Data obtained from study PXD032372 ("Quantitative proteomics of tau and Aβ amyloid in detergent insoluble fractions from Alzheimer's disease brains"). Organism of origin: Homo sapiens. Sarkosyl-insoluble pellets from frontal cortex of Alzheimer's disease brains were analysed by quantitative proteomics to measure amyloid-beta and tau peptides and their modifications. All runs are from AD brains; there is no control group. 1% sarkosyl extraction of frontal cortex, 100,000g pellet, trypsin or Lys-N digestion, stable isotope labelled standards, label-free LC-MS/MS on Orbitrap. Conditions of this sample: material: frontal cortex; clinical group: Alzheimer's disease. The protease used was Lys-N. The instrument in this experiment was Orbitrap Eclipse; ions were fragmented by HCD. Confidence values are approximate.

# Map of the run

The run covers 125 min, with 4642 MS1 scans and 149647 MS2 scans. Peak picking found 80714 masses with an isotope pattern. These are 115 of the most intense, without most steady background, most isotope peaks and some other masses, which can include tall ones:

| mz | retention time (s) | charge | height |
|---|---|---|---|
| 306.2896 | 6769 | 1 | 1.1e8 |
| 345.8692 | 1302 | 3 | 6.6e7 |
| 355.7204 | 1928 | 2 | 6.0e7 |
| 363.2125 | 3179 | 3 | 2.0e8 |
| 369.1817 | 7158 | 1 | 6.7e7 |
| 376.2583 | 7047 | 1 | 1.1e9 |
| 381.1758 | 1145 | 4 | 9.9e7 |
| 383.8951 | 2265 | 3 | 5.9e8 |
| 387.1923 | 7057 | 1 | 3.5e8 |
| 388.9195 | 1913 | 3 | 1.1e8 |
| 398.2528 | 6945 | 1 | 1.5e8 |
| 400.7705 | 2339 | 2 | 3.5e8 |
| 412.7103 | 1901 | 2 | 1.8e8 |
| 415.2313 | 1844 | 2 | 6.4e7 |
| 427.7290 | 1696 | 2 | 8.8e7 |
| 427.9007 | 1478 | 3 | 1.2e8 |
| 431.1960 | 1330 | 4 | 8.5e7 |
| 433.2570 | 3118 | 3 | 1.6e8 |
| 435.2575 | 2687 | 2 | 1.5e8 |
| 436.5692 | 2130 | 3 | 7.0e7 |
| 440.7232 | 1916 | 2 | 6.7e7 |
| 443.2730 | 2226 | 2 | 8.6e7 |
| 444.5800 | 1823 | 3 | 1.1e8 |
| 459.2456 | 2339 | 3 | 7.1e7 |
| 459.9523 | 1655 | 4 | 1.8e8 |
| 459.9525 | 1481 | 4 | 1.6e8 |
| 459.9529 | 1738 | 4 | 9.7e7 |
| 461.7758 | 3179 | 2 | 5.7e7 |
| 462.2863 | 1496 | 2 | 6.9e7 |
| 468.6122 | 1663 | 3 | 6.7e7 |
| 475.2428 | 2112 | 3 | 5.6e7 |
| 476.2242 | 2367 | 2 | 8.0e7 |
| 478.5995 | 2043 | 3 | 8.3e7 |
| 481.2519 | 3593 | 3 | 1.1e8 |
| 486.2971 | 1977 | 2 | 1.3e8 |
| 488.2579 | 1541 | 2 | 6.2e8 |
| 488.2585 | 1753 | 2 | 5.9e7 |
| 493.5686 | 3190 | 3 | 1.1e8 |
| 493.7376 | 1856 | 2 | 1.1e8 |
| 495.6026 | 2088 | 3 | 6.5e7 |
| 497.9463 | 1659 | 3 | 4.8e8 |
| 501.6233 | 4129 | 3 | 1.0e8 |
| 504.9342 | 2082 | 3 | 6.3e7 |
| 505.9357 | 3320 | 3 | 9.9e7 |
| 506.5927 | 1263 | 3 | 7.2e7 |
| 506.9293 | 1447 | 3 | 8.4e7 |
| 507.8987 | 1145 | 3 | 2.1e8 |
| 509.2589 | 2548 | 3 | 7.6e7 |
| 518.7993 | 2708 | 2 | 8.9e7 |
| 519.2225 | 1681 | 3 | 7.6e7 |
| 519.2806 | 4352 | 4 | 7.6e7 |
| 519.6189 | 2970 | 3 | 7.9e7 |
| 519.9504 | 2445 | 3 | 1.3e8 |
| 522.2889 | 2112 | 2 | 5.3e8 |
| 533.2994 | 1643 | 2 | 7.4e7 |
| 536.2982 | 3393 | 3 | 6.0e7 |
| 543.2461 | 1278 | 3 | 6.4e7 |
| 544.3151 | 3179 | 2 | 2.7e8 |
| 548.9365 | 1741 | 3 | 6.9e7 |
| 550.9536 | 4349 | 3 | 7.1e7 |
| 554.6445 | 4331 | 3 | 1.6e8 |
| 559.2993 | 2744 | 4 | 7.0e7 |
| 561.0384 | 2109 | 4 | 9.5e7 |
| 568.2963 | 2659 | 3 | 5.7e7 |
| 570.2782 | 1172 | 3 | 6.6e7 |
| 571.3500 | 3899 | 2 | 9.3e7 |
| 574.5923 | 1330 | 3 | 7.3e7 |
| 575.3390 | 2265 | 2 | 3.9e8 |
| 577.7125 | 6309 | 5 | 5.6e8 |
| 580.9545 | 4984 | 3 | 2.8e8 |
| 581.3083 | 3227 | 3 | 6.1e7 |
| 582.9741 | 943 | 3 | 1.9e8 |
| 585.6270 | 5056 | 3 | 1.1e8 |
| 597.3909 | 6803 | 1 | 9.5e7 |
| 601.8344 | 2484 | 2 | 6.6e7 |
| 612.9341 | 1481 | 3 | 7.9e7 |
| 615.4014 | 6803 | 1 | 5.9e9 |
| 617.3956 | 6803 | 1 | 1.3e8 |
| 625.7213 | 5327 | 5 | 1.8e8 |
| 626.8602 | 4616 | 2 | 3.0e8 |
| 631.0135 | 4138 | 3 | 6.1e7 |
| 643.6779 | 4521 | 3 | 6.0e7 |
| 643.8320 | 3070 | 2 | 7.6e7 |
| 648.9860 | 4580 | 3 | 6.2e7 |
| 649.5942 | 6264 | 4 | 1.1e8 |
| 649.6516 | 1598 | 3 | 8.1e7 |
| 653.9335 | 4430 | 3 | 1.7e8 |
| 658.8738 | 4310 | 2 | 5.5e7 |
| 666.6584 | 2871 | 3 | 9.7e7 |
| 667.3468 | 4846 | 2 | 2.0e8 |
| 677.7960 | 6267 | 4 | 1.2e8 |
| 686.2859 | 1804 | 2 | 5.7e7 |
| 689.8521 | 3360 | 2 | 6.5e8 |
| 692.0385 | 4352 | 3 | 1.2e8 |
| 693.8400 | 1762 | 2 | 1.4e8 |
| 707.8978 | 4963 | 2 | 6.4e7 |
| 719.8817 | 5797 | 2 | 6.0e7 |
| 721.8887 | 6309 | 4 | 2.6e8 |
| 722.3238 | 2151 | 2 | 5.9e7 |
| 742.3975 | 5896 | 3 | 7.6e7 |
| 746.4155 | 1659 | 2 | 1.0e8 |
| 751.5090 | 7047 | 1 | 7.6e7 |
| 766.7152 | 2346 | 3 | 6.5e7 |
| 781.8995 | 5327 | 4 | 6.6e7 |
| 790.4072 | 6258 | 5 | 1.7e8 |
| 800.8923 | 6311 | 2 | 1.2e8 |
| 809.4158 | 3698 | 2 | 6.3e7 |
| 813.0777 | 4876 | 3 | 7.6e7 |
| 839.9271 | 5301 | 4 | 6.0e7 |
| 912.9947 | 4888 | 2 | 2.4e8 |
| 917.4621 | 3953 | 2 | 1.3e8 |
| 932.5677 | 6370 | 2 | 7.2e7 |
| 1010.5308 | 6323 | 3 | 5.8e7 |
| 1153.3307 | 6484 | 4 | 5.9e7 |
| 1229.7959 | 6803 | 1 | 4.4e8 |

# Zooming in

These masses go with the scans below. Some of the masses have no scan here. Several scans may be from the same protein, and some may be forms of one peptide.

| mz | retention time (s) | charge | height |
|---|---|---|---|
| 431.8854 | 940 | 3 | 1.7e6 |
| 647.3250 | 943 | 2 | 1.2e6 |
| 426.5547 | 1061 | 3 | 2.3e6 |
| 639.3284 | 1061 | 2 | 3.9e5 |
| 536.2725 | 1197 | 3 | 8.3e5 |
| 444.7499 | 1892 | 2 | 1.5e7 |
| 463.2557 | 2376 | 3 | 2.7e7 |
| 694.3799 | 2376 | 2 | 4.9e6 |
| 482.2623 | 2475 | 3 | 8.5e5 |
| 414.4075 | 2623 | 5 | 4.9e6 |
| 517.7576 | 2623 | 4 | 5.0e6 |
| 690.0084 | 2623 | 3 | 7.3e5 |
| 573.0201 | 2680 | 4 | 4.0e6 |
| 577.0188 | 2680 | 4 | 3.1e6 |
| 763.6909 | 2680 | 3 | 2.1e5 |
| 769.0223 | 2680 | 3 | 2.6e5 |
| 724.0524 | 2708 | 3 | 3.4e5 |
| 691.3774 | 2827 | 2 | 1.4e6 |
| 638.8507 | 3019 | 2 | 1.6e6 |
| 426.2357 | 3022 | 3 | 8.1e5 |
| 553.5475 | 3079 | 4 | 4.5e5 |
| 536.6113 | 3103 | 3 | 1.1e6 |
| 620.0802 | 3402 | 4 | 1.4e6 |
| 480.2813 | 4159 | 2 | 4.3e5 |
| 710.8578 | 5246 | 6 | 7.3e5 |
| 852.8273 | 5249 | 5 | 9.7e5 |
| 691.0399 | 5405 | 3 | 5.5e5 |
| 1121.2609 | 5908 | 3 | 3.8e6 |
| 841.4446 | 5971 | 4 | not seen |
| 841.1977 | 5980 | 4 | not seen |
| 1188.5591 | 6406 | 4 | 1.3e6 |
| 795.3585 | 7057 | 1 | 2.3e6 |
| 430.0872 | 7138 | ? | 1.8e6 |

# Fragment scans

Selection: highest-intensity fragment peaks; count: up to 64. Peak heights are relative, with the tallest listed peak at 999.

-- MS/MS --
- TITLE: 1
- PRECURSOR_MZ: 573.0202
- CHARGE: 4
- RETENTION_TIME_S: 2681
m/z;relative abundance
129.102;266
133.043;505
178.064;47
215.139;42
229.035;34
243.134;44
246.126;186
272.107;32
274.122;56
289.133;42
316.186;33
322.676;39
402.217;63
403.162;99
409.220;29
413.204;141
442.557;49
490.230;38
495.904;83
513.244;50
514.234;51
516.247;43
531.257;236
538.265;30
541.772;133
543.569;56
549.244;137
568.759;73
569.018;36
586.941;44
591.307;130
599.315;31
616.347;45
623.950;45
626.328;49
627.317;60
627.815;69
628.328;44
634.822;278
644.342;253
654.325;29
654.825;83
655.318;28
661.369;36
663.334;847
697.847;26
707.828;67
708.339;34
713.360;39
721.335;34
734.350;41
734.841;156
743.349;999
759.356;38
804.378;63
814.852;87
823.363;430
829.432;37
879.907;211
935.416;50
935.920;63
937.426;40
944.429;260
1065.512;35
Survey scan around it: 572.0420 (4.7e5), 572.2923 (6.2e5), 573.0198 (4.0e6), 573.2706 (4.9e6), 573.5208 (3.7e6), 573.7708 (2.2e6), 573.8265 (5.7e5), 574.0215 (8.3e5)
Best candidate: KC[+57.0215]IELC[+57.0215]C[+57.0215]GSVKEMRERYA
Certainty: 99%
Alternative assignments: none in contention
From: Sodium/potassium-transporting ATPase subunit alpha-1 (ATP1A1, P05023)
Ions assigned:
409.220,y3
538.265,y4
413.204,y6(2+)
541.772,y8(2+)
591.307,y9(2+)
634.822,y10(2+)
663.334,y11(2+)
442.557,y11(3+)
743.349,y12(2+)
495.904,y12(3+)
823.363,y13(2+)
549.244,y13(3+)
879.907,y14(2+)
586.941,y14(3+)
944.429,y15(2+)
289.133,b2
402.217,b3
531.257,b4
644.342,b5
322.676,b5(2+)
804.378,b6
937.426,y7-NH3
1065.512,y8-NH3
654.325,y11-H2O(2+)
654.825,y11-NH3(2+)
734.350,y12-H2O(2+)
734.841,y12-NH3(2+)
814.852,y13-NH3(2+)
935.416,y15-H2O(2+)
935.920,y15-NH3(2+)
272.107,b2-NH3
513.244,b4-H2O
514.234,b4-NH3
626.328,b5-H2O
627.317,b5-NH3
616.347,a5
568.759,prec-NH3(4+)
215.139,int. IE-CO
243.134,int. IE
246.126,int. C[+57.0215]I-CO
274.122,int. C[+57.0215]I
403.162,int. C[+57.0215]IE
516.247,int. C[+57.0215]IEL
133.043,immonium C(cam)

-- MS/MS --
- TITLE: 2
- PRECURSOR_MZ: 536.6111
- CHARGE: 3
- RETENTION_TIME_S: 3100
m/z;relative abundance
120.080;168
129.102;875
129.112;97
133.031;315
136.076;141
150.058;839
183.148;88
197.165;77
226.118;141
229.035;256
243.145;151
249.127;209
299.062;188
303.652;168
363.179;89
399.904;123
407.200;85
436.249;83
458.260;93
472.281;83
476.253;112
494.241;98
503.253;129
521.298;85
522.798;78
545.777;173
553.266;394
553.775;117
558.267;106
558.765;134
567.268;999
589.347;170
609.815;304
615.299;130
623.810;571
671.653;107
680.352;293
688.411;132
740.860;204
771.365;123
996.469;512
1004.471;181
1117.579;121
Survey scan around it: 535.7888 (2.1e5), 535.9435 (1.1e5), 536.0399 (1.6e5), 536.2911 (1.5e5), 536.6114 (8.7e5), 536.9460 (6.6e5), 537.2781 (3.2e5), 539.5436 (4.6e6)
Best candidate: KNPNTSEPQHLLVM
Certainty: 99%
Alternative assignments: none in contention
From: Sodium/potassium-transporting ATPase subunit alpha-1 (ATP1A1, P05023)
Ions assigned:
150.058,y1
249.127,y2
243.145,b2
771.365,b7
996.469,b9
567.268,b10(2+)
623.810,b11(2+)
680.352,b12(2+)
226.118,b2-NH3
558.267,b10-H2O(2+)
615.299,b11-NH3(2+)
363.179,int. PQH
589.347,int. PQHLL
688.411,int. PQHLLV
558.765,b10-H2O(2+) 13C

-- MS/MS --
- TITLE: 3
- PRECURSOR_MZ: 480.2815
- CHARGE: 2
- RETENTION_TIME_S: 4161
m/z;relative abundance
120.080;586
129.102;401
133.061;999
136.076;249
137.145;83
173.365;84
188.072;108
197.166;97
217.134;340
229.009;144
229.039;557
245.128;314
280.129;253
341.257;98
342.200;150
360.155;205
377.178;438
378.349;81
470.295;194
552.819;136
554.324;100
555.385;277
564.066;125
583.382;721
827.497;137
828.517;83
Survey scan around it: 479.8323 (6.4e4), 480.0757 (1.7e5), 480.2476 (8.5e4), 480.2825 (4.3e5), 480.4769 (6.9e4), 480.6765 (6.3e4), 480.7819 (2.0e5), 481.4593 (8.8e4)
Best candidate: KIVEIPFN
Certainty: 99%
Alternative assignments: none in contention
From: Sodium/potassium-transporting ATPase subunit alpha-1 (ATP1A1, P05023)
Ions assigned:
133.061,y1
280.129,y2
377.178,y3
341.257,b3
470.295,b4
583.382,b5
827.497,b7
360.155,y3-NH3
555.385,a5
217.134,int. PF-CO
245.128,int. PF
342.200,int. IVE
120.080,immonium F

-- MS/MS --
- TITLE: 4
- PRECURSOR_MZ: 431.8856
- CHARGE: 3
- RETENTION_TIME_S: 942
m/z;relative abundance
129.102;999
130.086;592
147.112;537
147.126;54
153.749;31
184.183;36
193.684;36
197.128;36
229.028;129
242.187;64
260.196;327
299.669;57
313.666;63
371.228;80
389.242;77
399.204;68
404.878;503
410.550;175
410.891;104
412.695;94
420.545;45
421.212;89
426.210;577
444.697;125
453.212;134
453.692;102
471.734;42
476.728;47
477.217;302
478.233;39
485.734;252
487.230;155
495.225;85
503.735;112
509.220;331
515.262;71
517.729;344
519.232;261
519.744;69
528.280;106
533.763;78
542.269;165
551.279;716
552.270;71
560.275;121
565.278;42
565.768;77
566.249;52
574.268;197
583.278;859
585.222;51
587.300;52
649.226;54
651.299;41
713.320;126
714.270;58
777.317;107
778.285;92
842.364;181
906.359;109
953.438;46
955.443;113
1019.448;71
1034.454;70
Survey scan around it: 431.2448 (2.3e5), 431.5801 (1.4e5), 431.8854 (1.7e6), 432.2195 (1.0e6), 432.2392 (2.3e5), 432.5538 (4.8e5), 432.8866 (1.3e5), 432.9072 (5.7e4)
Best candidate: KKDRDM[+15.9949]DELK
Certainty: 99%
Alternative assignments: none in contention
From: Sodium/potassium-transporting ATPase subunit alpha-1 (ATP1A1, P05023)
Ions assigned:
147.112,y1
260.196,y2
389.242,y3
651.299,y5
519.232,y8(2+)
583.278,y9(2+)
129.102,b2(2+)
453.212,b7(2+)
1034.454,b8
517.729,b8(2+)
574.268,b9(2+)
130.086,y1-NH3
242.187,y2-H2O
371.228,y3-H2O
587.300,y5-CH4SO
1019.448,y8-H2O
487.230,y8-CH4SO(2+)
551.279,y9-CH4SO(2+)
313.666,b5-NH3(2+)
444.697,b7-NH3(2+)
509.220,b8-NH3(2+)
410.550,prec-CH4SO(3+)
426.210,prec-NH3(3+)

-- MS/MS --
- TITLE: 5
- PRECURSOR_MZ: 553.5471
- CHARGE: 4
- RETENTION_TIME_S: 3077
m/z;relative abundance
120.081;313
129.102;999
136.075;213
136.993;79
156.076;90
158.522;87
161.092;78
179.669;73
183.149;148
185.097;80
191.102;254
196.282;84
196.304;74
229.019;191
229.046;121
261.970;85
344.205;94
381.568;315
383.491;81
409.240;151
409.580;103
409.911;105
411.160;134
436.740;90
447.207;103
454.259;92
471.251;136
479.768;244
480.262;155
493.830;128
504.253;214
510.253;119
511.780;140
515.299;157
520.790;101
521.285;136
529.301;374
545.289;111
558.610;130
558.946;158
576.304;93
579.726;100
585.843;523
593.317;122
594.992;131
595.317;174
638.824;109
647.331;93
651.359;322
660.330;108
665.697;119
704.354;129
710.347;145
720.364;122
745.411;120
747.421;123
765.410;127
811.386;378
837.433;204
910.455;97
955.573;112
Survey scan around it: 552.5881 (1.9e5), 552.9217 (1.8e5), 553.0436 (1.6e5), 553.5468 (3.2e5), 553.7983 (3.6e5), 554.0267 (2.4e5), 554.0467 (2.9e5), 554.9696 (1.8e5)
Best candidate: GKC[+57.0215]RSAGIKVIMVTGDHPITA
Certainty: 45%
Alternative assignments: KC[+57.0215]RSAGIK[+57.0215]VIMVTGDHPITA, probability 40%
Ions assigned under the best match:
191.102,y2
710.347,y7
811.386,y8
910.455,y9
660.330,b6
479.768,b9(2+)
529.301,b10(2+)
585.843,b11(2+)
651.359,b12(2+)
837.433,b16(2+)
471.251,b9-NH3(2+)
520.790,b10-NH3(2+)
411.160,int. TGDH

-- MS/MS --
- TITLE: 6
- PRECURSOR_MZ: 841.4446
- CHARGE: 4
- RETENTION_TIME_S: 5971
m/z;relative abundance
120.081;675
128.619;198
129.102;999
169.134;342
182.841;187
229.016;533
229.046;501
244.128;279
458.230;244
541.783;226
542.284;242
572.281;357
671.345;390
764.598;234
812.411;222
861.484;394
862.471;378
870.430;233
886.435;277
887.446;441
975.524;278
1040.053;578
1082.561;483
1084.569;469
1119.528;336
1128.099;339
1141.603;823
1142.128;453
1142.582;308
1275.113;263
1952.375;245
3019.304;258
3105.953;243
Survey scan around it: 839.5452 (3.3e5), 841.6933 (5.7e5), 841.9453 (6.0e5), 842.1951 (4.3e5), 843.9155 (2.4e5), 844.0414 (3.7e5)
Best candidate: KGVGIISEGNETVEDIAARLN[+0.9840]IPVSQVNPRDA
Certainty: 80%
Alternative assignments: none in contention
From: Sodium/potassium-transporting ATPase subunit alpha-1 (ATP1A1, P05023) (or a close relative), if the peptide is right
Ions assigned:
458.230,y4
572.281,y5
671.345,y6
886.435,y8
1082.561,y10
541.783,y10(2+)
861.484,y16(2+)
975.524,y18(2+)
1040.053,y19(2+)
1084.569,b11
812.411,b16-H2O(2+)
542.284,y10(2+) 13C

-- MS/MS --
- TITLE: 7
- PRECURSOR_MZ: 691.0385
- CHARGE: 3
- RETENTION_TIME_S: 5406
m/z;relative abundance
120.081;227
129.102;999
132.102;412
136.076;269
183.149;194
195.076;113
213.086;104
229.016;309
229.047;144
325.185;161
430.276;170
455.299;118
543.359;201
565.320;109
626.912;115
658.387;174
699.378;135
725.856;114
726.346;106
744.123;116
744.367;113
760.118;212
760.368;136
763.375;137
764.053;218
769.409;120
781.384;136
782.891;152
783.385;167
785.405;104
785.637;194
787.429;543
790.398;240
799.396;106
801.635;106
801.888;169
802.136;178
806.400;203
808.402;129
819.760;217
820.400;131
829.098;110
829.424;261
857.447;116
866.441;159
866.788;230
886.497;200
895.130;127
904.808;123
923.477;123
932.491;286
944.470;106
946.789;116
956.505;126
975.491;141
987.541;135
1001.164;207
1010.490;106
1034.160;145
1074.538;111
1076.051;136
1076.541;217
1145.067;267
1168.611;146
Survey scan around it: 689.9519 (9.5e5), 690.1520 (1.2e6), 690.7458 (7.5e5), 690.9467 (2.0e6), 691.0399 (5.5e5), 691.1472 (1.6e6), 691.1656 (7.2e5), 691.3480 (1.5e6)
Best candidate: KGVGIISEGNETVEDIAARL
Certainty: 90%
Alternative assignments: none in contention
From: Sodium/potassium-transporting ATPase subunit alpha-1 (ATP1A1, P05023) (or a close relative)
Ions assigned:
132.102,y1
430.276,y4
543.359,y5
658.387,y6
787.429,y7
886.497,y8
987.541,y9
455.299,b5
325.185,b4-NH3

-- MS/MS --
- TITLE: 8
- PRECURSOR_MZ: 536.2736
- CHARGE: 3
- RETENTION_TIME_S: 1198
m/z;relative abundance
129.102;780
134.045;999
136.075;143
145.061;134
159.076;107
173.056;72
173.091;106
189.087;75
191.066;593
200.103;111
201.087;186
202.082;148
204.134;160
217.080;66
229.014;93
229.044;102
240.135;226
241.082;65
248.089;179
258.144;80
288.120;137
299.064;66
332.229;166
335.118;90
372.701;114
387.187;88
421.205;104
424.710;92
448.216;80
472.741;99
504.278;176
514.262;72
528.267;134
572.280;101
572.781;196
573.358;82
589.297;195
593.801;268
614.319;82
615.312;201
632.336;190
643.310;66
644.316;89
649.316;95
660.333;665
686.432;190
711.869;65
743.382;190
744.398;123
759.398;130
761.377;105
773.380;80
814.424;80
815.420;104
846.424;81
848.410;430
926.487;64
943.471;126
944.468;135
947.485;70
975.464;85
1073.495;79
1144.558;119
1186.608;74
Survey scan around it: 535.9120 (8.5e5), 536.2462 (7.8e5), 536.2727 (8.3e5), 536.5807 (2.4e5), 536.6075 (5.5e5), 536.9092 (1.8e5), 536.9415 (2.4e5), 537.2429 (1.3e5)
Best candidate: KYEPAAVSEQGDKKG
Certainty: 98%
Alternative assignments: none in contention
From: Sodium/potassium-transporting ATPase subunit alpha-1 (ATP1A1, P05023)
Ions assigned:
204.134,y2
332.229,y3
504.278,y5
632.336,y6
761.377,y7
848.410,y8
424.710,y8(2+)
947.485,y9
1186.608,y12
593.801,y12(2+)
421.205,b3
589.297,b5
660.333,b6
759.398,b7
846.424,b8
975.464,b9
614.319,y6-H2O
615.312,y6-NH3
649.316,y13-H2O(2+)
572.280,b5-NH3
643.310,b6-NH3
240.135,int. PAA
387.187,int. AVSE
136.075,immonium Y
Looks chimeric with: KEKEEVAEEAQSGGD, charge 3, m/z 535.91; its peaks: y1 134.045, y2 191.066, y3 248.089, b2 258.144, y4 335.118, b7 814.424, b8 943.471

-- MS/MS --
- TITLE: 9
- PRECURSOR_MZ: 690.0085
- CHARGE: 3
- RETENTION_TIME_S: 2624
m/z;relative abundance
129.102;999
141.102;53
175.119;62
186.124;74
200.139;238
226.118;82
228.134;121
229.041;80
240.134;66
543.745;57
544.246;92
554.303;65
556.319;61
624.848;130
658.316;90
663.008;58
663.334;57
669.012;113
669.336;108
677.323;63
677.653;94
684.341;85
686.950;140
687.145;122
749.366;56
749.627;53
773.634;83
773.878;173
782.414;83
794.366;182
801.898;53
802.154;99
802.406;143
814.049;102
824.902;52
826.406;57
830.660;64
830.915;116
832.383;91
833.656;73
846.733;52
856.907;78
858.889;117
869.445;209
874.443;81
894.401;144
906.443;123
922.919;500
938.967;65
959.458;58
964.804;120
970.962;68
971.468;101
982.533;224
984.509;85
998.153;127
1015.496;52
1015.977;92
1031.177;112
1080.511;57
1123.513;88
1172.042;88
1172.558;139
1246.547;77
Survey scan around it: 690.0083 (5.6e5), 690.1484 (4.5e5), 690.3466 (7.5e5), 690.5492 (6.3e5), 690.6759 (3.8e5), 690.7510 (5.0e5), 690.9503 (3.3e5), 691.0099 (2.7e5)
Best candidate: KEVSM[+15.9949]DDHKLSLDELHR
Certainty: 90%
Alternative assignments: none in contention
From: Sodium/potassium-transporting ATPase subunit alpha-1 (ATP1A1, P05023)
Ions assigned:
175.119,y1
554.303,y4
669.336,y5
782.414,y6
869.445,y7
982.533,y8
543.745,b9(2+)
240.134,b2-H2O

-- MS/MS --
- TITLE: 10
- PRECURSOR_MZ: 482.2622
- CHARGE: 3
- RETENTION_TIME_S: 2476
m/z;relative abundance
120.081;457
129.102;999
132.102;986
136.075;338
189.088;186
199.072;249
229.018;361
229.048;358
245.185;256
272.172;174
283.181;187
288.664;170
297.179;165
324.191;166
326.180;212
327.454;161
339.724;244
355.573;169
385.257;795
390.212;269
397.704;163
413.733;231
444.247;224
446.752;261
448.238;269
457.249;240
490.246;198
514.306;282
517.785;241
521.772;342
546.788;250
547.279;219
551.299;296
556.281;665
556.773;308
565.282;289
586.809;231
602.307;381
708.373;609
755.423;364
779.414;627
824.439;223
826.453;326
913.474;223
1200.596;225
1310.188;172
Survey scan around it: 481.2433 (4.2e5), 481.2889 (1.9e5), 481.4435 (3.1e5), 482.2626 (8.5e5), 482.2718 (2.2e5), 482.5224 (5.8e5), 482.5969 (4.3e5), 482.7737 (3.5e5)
Best candidate: KRAVAGD[+57.0215]ASESALL
Certainty: 65%
Alternative assignments: none in contention
From: Sodium/potassium-transporting ATPase subunit alpha-1 (ATP1A1, P05023), if the peptide is right
Ions assigned:
132.102,y1
245.185,y2
755.423,b7
826.453,b8
413.733,b8(2+)
913.474,b9
457.249,b9(2+)
521.772,b10(2+)
565.282,b11(2+)
1200.596,b12
283.181,b6-H2O(2+)
448.238,b9-H2O(2+)
556.281,b11-H2O(2+)
556.773,b11-NH3(2+)

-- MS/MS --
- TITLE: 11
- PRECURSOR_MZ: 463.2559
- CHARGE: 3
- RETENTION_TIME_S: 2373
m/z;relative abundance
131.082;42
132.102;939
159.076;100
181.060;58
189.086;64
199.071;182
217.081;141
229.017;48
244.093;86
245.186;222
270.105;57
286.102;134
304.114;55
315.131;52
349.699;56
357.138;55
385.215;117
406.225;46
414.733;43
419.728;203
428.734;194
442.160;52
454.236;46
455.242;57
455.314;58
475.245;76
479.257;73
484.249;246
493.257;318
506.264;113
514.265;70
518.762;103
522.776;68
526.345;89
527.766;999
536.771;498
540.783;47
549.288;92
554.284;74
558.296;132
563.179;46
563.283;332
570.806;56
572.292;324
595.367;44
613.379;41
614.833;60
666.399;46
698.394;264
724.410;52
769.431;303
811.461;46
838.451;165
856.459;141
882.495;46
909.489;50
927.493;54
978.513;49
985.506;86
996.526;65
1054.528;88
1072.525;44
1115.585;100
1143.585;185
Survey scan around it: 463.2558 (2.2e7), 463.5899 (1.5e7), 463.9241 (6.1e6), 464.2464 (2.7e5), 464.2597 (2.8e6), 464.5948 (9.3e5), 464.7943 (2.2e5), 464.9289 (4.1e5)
Best candidate: KRAVAGDASESALL
Certainty: 99%
Alternative assignments: none in contention
From: Sodium/potassium-transporting ATPase subunit alpha-1 (ATP1A1, P05023)
Ions assigned:
132.102,y1
245.186,y2
455.314,b4
526.345,b5
698.394,b7
349.699,b7(2+)
769.431,b8
385.215,b8(2+)
856.459,b9
428.734,b9(2+)
985.506,b10
493.257,b10(2+)
1072.525,b11
536.771,b11(2+)
1143.585,b12
572.292,b12(2+)
838.451,b9-H2O
419.728,b9-H2O(2+)
484.249,b10-H2O(2+)
1054.528,b11-H2O
527.766,b11-H2O(2+)
563.283,b12-H2O(2+)
1115.585,a12
131.082,int. AS-CO
159.076,int. AS
189.086,int. SE-CO
199.071,int. SE-H2O
217.081,int. SE
244.093,int. AGD
286.102,int. SES-H2O
304.114,int. SES
315.131,int. AGDA

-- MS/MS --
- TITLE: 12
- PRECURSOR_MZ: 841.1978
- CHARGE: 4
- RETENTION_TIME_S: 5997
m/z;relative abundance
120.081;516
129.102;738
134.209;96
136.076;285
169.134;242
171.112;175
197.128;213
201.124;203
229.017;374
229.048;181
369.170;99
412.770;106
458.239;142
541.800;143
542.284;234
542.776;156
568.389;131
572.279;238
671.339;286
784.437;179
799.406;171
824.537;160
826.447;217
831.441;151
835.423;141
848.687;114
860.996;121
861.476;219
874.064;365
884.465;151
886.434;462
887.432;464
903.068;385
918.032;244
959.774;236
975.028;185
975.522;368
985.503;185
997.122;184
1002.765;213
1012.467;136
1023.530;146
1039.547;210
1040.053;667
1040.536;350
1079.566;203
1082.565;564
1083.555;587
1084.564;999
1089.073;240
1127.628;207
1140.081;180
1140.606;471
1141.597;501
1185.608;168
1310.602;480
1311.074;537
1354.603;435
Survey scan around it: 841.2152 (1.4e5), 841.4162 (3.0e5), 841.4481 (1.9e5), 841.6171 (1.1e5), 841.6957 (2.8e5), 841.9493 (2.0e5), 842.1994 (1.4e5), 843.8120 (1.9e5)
Best candidate: KGVGIISEGNETVEDIAARLNIPVSQVNPRDA
Certainty: 90%
Alternative assignments: none in contention
From: Sodium/potassium-transporting ATPase subunit alpha-1 (ATP1A1, P05023) (or a close relative)
Ions assigned:
458.239,y4
572.279,y5
671.339,y6
799.406,y7
886.434,y8
985.503,y9
1082.565,y10
975.028,y18(2+)
1039.547,y19(2+)
1089.073,y20(2+)
568.389,b6
1084.564,b11
542.776,b11(2+)
1185.608,b12
1140.606,b22(2+)
887.432,y8 13C
975.522,y18(2+) 13C

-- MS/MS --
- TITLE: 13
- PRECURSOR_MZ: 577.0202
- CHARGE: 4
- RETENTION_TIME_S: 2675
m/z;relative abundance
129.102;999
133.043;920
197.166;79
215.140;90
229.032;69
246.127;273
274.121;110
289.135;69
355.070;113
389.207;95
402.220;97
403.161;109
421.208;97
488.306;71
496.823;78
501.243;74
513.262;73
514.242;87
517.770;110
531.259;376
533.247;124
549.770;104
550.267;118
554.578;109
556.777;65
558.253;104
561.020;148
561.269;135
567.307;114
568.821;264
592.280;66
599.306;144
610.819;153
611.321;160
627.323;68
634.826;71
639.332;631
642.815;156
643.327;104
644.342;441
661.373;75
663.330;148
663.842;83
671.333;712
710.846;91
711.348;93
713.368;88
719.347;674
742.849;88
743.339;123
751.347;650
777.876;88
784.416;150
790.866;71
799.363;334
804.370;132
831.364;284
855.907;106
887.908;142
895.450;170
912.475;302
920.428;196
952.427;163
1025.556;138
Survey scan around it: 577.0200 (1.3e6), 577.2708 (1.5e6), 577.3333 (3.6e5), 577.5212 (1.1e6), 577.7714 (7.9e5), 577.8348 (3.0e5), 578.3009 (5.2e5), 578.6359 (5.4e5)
Against scan 1, this peptide measures about 16.00 Da heavier. Shared peaks include scan 1's b2, b3, b4, b5 and b6. Shifted by that mass, divided by the ion's charge: that scan's y6(2+) to 421.208, y8(2+) to 549.770, y9(2+) to 599.306, y10(2+) to 642.815, y11(2+) to 671.333.
Best candidate: KC[+57.0215]IELC[+57.0215]C[+57.0215]GSVKEM[+15.9949]RERYA
Certainty: 99%
Alternative assignments: none in contention
From: Sodium/potassium-transporting ATPase subunit alpha-1 (ATP1A1, P05023)
Ions assigned:
421.208,y6(2+)
549.770,y8(2+)
599.306,y9(2+)
642.815,y10(2+)
671.333,y11(2+)
751.347,y12(2+)
501.243,y12(3+)
831.364,y13(2+)
554.578,y13(3+)
887.908,y14(2+)
592.280,y14(3+)
952.427,y15(2+)
289.135,b2
402.220,b3
531.259,b4
644.342,b5
804.370,b6
517.770,y8-CH4SO(2+)
567.307,y9-CH4SO(2+)
610.819,y10-CH4SO(2+)
639.332,y11-CH4SO(2+)
719.347,y12-CH4SO(2+)
742.849,y12-NH3(2+)
799.363,y13-CH4SO(2+)
855.907,y14-CH4SO(2+)
920.428,y15-CH4SO(2+)
514.242,b4-NH3
627.323,b5-NH3
561.020,prec-CH4SO(4+)
403.161,int. C[+57.0215]IE
133.043,immonium C(cam)
550.267,y8(2+) 13C
561.269,prec-CH4SO(4+) 13C
611.321,y10-CH4SO(2+) 13C

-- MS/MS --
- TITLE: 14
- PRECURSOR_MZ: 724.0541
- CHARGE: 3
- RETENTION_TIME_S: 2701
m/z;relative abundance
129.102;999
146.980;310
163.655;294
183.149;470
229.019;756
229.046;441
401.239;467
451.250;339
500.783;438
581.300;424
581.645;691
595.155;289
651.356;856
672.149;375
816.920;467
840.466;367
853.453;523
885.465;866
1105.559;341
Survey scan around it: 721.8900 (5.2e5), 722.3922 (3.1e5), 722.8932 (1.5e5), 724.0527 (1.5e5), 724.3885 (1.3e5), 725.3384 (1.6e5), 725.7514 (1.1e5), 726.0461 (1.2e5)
Best candidate: KC[+57.0215]RSAGIKVIM[+15.9949]VTGDHPITA
Certainty: 60%
Alternative assignments: none in contention
From: Sodium/potassium-transporting ATPase subunit alpha-1 (ATP1A1, P05023) (or a close relative), if the peptide is right
Ions assigned:
401.239,y4
451.250,b8(2+)
500.783,b9(2+)
816.920,b15(2+)

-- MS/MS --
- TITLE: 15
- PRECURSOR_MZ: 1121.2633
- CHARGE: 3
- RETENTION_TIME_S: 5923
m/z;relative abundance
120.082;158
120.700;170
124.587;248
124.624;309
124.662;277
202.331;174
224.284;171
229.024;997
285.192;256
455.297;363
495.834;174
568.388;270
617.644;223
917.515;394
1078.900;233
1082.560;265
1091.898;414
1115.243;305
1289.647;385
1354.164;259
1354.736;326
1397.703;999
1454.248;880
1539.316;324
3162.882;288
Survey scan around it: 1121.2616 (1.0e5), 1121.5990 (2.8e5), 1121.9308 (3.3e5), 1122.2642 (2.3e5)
Best candidate: KGVGIISEGNETVEDIAARLNIPVSQVNPRDA
Certainty: 60%
Alternative assignments: none in contention
From: Sodium/potassium-transporting ATPase subunit alpha-1 (ATP1A1, P05023) (or a close relative), if the peptide is right
Ions assigned:
1082.560,y10
917.515,y17(2+)
1289.647,y24(2+)
1354.164,y25(2+)
1397.703,y26(2+)
1454.248,y27(2+)
1539.316,y29(2+)
285.192,b3
455.297,b5
568.388,b6
1115.243,prec-H2O(3+)

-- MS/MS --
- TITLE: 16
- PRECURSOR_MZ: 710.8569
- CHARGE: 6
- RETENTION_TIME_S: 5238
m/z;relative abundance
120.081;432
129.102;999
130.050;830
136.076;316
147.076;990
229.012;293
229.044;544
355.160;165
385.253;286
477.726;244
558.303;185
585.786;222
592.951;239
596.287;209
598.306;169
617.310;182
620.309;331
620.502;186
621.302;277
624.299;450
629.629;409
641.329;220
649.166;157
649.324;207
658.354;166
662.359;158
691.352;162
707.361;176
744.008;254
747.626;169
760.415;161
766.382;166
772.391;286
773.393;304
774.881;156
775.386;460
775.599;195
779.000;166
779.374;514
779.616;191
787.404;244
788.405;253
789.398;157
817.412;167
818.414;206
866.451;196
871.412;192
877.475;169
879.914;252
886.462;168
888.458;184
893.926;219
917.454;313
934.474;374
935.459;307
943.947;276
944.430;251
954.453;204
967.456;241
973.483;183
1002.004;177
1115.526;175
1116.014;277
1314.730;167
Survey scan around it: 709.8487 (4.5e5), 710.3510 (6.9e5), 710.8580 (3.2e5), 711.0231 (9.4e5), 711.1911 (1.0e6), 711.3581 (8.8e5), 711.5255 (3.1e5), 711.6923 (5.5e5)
Best candidate: KAC[+57.0215]VVHGSDLKDMTSEQLDDILKYHTEIVFARTSPQQ
Certainty: 90%
Alternative assignments: none in contention
From: Sodium/potassium-transporting ATPase subunit alpha-1 (ATP1A1, P05023)
Ions assigned:
147.076,y1
787.404,y7
934.474,y8
558.303,b5
954.453,b9
477.726,b9(2+)
598.306,b11(2+)
879.914,b16(2+)
943.947,b17(2+)
629.629,b17(3+)
1115.526,b20(2+)
744.008,b20(3+)
130.050,y1-NH3
355.160,y3-NH3
917.454,y8-NH3
871.412,b16-NH3(2+)
120.081,immonium F
136.076,immonium Y

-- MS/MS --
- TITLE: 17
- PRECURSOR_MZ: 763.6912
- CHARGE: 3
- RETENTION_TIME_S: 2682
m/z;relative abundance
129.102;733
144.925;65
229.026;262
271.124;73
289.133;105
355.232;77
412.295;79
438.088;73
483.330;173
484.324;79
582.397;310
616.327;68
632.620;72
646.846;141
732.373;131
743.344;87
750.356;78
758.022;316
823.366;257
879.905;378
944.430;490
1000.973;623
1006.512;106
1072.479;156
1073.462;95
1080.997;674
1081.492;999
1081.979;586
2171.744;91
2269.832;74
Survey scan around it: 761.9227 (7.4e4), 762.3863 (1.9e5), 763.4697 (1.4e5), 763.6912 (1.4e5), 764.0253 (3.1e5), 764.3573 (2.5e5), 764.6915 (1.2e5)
Same neutral mass as scan 1, at another charge and at about the same time. Shared peaks include that scan's b2, y13(2+), y14(2+) and y15(2+).
Best candidate: KC[+57.0215]IELC[+57.0215]C[+57.0215]GSVKEMRERYA
Certainty: 90%
Alternative assignments: none in contention
From: Sodium/potassium-transporting ATPase subunit alpha-1 (ATP1A1, P05023)
Ions assigned:
823.366,y13(2+)
879.905,y14(2+)
944.430,y15(2+)
1000.973,y16(2+)
1080.997,y17(2+)
289.133,b2
1072.479,y17-NH3(2+)
271.124,b2-H2O
758.022,prec-NH3(3+)
1081.492,y17(2+) 13C

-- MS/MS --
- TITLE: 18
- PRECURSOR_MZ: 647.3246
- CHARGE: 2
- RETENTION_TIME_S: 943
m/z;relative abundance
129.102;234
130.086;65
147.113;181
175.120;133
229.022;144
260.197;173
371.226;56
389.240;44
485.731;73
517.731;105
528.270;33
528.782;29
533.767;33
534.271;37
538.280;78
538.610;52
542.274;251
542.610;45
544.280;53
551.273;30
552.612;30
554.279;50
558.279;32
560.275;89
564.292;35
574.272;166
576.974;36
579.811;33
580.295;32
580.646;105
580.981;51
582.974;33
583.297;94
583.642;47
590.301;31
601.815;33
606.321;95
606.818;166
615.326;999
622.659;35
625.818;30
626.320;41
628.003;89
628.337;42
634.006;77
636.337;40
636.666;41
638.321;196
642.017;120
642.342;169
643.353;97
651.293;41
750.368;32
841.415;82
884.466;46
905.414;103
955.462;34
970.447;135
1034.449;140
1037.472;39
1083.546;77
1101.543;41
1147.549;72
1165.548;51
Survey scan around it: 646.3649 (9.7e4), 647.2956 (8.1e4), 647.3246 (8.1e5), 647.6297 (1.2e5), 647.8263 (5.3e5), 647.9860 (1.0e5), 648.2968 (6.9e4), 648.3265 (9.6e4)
The same neutral mass as scan 4, at another charge and at about the same time. Shared peaks include that scan's b8, b8(2+), b9(2+), y1, y2, y3 and y5.
Best candidate: KKDRDM[+15.9949]DELK
Certainty: 99%
Alternative assignments: none in contention
From: Sodium/potassium-transporting ATPase subunit alpha-1 (ATP1A1, P05023)
Ions assigned:
147.113,y1
260.197,y2
389.240,y3
651.293,y5
1165.548,y9
643.353,b5
905.414,b7
1034.449,b8
517.731,b8(2+)
1147.549,b9
574.272,b9(2+)
129.102,y1-H2O
130.086,y1-NH3
371.226,y3-H2O
626.320,b5-NH3
841.415,b7-CH4SO
1083.546,b9-CH4SO
615.326,prec-CH4SO(2+)
638.321,prec-H2O(2+)

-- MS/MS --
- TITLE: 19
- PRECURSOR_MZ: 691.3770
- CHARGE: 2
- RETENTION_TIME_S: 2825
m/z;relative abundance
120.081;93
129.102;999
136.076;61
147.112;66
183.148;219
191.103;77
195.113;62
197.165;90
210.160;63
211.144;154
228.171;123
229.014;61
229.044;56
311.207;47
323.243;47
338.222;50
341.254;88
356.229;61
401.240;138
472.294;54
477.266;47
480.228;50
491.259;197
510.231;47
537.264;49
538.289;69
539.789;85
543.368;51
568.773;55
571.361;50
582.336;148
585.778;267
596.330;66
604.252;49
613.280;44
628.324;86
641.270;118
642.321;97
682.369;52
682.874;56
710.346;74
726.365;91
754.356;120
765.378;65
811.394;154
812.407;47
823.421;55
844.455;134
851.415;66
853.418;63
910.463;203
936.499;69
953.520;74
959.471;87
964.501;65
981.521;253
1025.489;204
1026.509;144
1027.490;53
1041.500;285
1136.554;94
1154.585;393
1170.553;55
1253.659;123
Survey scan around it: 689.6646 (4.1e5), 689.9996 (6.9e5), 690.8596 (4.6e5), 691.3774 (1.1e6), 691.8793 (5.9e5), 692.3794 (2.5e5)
Best candidate: KVIMVTGDHPITA
Certainty: 99%
Alternative assignments: none in contention
From: Sodium/potassium-transporting ATPase subunit alpha-1 (ATP1A1, P05023) (or a close relative)
Ions assigned:
191.103,y2
401.240,y4
710.346,y7
811.394,y8
910.463,y9
1041.500,y10
1154.585,y11
1253.659,y12
228.171,b2
341.254,b3
472.294,b4
571.361,b5
844.455,b8
981.521,b9
491.259,b9(2+)
539.789,b10(2+)
596.330,b11(2+)
210.160,b2-H2O
211.144,b2-NH3
323.243,b3-H2O
964.501,b9-NH3
543.368,a5
953.520,a9
682.369,prec-H2O(2+)
682.874,prec-NH3(2+)
Looks chimeric with: KVQPYLDDFQK, charge 2, m/z 690.86; its peaks: y1 147.112, b3 356.229, y4 537.264, y6 765.378, y8 1025.489

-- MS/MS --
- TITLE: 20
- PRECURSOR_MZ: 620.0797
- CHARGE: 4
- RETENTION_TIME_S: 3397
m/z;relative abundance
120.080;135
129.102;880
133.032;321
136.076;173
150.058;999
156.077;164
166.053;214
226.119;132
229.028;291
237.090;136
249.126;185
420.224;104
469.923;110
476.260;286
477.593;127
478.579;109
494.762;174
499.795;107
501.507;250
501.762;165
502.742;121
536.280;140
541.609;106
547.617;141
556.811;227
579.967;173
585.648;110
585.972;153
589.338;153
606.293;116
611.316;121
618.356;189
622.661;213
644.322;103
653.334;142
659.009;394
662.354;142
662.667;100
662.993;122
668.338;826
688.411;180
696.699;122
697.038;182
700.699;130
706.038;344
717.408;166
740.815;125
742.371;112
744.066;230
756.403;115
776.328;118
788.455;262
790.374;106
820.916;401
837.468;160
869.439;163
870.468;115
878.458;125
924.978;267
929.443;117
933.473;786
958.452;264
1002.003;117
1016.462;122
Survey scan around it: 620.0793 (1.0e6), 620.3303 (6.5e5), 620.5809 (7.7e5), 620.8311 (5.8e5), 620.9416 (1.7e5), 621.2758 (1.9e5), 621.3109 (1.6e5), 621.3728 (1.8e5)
Compared with scan 2, the neutral mass is about 869.48 Da heavier. Shared peaks include scan 2's y1 and y2. Shifted by that mass, divided by the ion's charge: scan 2's b10(2+) to 1002.003 (b17(2+) here).
Best candidate: KYQLSIHKNPNTSEPQHLLVM
Certainty: 99%
Alternative assignments: none in contention
From: Sodium/potassium-transporting ATPase subunit alpha-1 (ATP1A1, P05023)
Ions assigned:
150.058,y1
249.126,y2
837.468,y7
420.224,b3
870.468,b7
499.795,b8(2+)
556.811,b9(2+)
662.354,b11(2+)
756.403,b13(2+)
820.916,b14(2+)
547.617,b14(3+)
869.439,b15(2+)
579.967,b15(3+)
933.473,b16(2+)
622.661,b16(3+)
1002.003,b17(2+)
668.338,b17(3+)
706.038,b18(3+)
924.978,b16-NH3(2+)
226.119,int. PQ
476.260,int. PQHL
688.411,int. PQHLLV
136.076,immonium Y

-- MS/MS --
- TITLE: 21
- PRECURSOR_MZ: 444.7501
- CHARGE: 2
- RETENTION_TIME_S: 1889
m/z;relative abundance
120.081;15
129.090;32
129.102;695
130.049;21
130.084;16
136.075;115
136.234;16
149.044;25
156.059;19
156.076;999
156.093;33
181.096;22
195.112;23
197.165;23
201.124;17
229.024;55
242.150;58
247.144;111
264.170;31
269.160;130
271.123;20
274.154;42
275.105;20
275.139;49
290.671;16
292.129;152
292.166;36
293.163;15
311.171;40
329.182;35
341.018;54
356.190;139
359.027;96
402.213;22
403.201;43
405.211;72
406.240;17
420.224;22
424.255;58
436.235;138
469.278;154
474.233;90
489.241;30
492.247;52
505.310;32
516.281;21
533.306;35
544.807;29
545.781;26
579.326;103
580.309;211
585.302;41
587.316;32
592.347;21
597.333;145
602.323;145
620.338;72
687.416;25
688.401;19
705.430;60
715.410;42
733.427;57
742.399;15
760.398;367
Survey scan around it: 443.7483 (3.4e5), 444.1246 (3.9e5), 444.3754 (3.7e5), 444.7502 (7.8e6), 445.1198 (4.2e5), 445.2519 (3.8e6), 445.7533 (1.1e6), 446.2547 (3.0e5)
Best candidate: KYQLSIH
Certainty: 99%
Alternative assignments: none in contention
From: Sodium/potassium-transporting ATPase subunit alpha-1 (ATP1A1, P05023) (or a close relative)
Ions assigned:
156.076,y1
269.160,y2
356.190,y3
469.278,y4
597.333,y5
760.398,y6
292.166,b2
420.224,b3
533.306,b4
620.338,b5
733.427,b6
579.326,y5-H2O
580.309,y5-NH3
742.399,y6-H2O
274.154,b2-H2O
275.139,b2-NH3
402.213,b3-H2O
403.201,b3-NH3
516.281,b4-NH3
602.323,b5-H2O
715.410,b6-H2O
264.170,a2
505.310,a4
592.347,a5
705.430,a6
436.235,prec-NH3(2+)
201.124,int. LS
242.150,int. QL
292.129,int. YQ
311.171,int. QLS-H2O
329.182,int. QLS
405.211,int. YQL
492.247,int. YQLS
136.075,immonium Y

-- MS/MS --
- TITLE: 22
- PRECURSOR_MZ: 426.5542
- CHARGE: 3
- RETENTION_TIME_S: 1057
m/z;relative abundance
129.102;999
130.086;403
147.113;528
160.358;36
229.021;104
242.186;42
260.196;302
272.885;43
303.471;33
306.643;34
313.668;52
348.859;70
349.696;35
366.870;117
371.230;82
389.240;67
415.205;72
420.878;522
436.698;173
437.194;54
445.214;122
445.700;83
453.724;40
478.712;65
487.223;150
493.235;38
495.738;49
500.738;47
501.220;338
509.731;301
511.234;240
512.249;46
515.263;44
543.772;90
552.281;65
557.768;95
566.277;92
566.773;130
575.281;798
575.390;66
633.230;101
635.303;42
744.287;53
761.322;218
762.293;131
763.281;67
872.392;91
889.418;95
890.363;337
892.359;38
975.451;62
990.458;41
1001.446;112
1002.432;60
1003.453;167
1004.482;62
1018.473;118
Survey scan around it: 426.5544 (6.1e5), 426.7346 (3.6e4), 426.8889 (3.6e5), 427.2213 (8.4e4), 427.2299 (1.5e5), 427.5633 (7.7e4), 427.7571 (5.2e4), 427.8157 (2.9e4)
Against scan 18, this peptide measures about 15.99 Da lighter. The peaks in common include that scan's y1, y2 and y3. Shifted by that mass, divided by the ion's charge: scan 18's b7 to 889.418, b8(2+) to 509.731, b9(2+) to 566.277, y5 to 635.303.
Best candidate: KKDRDMDELK
Certainty: 99%
Alternative assignments: none in contention
From: Sodium/potassium-transporting ATPase subunit alpha-1 (ATP1A1, P05023)
Ions assigned:
147.113,y1
260.196,y2
389.240,y3
635.303,y5
453.724,y7(2+)
511.234,y8(2+)
575.281,y9(2+)
129.102,b2(2+)
889.418,b7
445.214,b7(2+)
509.731,b8(2+)
566.277,b9(2+)
130.086,y1-NH3
242.186,y2-H2O
371.230,y3-H2O
1003.453,y8-H2O
566.773,y9-NH3(2+)
313.668,b5-NH3(2+)
872.392,b7-NH3
436.698,b7-NH3(2+)
501.220,b8-NH3(2+)
557.768,b9-NH3(2+)
420.878,prec-NH3(3+)

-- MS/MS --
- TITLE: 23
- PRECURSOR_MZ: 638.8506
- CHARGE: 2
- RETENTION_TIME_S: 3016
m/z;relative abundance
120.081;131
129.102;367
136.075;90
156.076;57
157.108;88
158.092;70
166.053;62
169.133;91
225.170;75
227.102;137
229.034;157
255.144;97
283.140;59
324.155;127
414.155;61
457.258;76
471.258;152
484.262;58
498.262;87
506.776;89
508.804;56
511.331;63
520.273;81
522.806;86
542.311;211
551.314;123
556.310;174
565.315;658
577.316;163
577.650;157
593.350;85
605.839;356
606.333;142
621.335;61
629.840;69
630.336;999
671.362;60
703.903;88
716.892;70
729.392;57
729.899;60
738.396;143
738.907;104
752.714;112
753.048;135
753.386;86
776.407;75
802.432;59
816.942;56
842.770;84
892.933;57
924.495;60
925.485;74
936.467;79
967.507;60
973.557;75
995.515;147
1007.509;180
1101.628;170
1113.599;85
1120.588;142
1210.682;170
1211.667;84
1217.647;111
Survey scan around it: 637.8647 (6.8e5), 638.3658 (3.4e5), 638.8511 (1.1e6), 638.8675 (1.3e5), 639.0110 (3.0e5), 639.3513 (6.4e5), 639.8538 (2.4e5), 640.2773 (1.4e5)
Best candidate: RIAGLC[+57.0215]NRAVF
Certainty: 99%
Alternative assignments: none in contention
From: Sodium/potassium-transporting ATPase subunit alpha-1 (ATP1A1, P05023) (or a close relative)
Ions assigned:
606.333,y5
936.467,y8
1007.509,y9
1120.588,y10
511.331,b5
671.362,b6
471.258,b8(2+)
506.776,b9(2+)
556.310,b10(2+)
995.515,b9-NH3
498.262,b9-NH3(2+)
629.840,prec-H2O(2+)
630.336,prec-NH3(2+)
120.081,immonium F

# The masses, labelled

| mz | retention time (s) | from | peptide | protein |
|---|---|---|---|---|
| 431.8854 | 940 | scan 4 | KKDRDM[+15.9949]DELK | ATP1A1 |
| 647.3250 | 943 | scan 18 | KKDRDM[+15.9949]DELK | ATP1A1 |
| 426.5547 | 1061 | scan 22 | KKDRDMDELK | ATP1A1 |
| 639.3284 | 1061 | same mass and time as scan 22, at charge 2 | KKDRDMDELK | ATP1A1 |
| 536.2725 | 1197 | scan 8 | KYEPAAVSEQGDKKG | ATP1A1 |
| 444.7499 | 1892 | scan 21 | KYQLSIH | ATP1A1 (or a close relative) |
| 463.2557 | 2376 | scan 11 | KRAVAGDASESALL | ATP1A1 |
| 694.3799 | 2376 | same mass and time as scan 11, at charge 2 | KRAVAGDASESALL | ATP1A1 |
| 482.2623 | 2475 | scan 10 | KRAVAGD[+57.0215]ASESALL (uncertain) | ATP1A1, if the peptide is right |
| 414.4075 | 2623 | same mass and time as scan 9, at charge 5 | KEVSM[+15.9949]DDHKLSLDELHR | ATP1A1 |
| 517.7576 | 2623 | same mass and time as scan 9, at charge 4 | KEVSM[+15.9949]DDHKLSLDELHR | ATP1A1 |
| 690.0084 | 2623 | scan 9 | KEVSM[+15.9949]DDHKLSLDELHR | ATP1A1 |
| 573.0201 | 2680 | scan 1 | KC[+57.0215]IELC[+57.0215]C[+57.0215]GSVKEMRERYA | ATP1A1 |
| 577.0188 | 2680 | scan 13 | KC[+57.0215]IELC[+57.0215]C[+57.0215]GSVKEM[+15.9949]RERYA | ATP1A1 |
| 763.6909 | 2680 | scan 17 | KC[+57.0215]IELC[+57.0215]C[+57.0215]GSVKEMRERYA | ATP1A1 |
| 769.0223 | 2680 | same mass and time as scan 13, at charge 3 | KC[+57.0215]IELC[+57.0215]C[+57.0215]GSVKEM[+15.9949]RERYA | ATP1A1 |
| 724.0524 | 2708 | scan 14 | KC[+57.0215]RSAGIKVIM[+15.9949]VTGDHPITA (uncertain) | ATP1A1 (or a close relative), if the peptide is right |
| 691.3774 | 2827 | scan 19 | KVIMVTGDHPITA | ATP1A1 (or a close relative) |
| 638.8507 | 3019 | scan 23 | RIAGLC[+57.0215]NRAVF | ATP1A1 (or a close relative) |
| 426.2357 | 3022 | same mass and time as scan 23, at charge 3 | RIAGLC[+57.0215]NRAVF | ATP1A1 (or a close relative) |
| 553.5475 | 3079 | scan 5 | GKC[+57.0215]RSAGIKVIMVTGDHPITA (only a guess) | - |
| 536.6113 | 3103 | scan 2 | KNPNTSEPQHLLVM | ATP1A1 |
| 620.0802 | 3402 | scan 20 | KYQLSIHKNPNTSEPQHLLVM | ATP1A1 |
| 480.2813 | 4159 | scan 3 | KIVEIPFN | ATP1A1 |
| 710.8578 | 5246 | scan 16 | KAC[+57.0215]VVHGSDLKDMTSEQLDDILKYHTEIVFARTSPQQ | ATP1A1 |
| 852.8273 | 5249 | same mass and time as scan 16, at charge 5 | KAC[+57.0215]VVHGSDLKDMTSEQLDDILKYHTEIVFARTSPQQ | ATP1A1 |
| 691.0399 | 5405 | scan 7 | KGVGIISEGNETVEDIAARL | ATP1A1 (or a close relative) |
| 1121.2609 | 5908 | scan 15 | KGVGIISEGNETVEDIAARLNIPVSQVNPRDA (uncertain) | ATP1A1 (or a close relative), if the peptide is right |
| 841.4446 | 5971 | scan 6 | KGVGIISEGNETVEDIAARLN[+0.9840]IPVSQVNPRDA (uncertain) | ATP1A1 (or a close relative), if the peptide is right |
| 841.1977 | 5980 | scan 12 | KGVGIISEGNETVEDIAARLNIPVSQVNPRDA | ATP1A1 (or a close relative) |
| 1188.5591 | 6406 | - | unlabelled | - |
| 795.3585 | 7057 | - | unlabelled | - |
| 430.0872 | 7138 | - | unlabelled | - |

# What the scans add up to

- Scans 1, 2, 3, 4, 7, 8, 9, 11, 12, 13, 16, 17, 18, 19, 20, 21, 22 and 23: 14 peptides of Sodium/potassium-transporting ATPase subunit alpha-1 (ATP1A1, P05023). These scans cover residues 9-23, 27-53, 423-433, 444-483, 487-507, 612-624 and 629-697 of its 1023 residues. 5 of the peptides could also come from a close relative. Scans 6, 10, 14 and 15 may belong here too.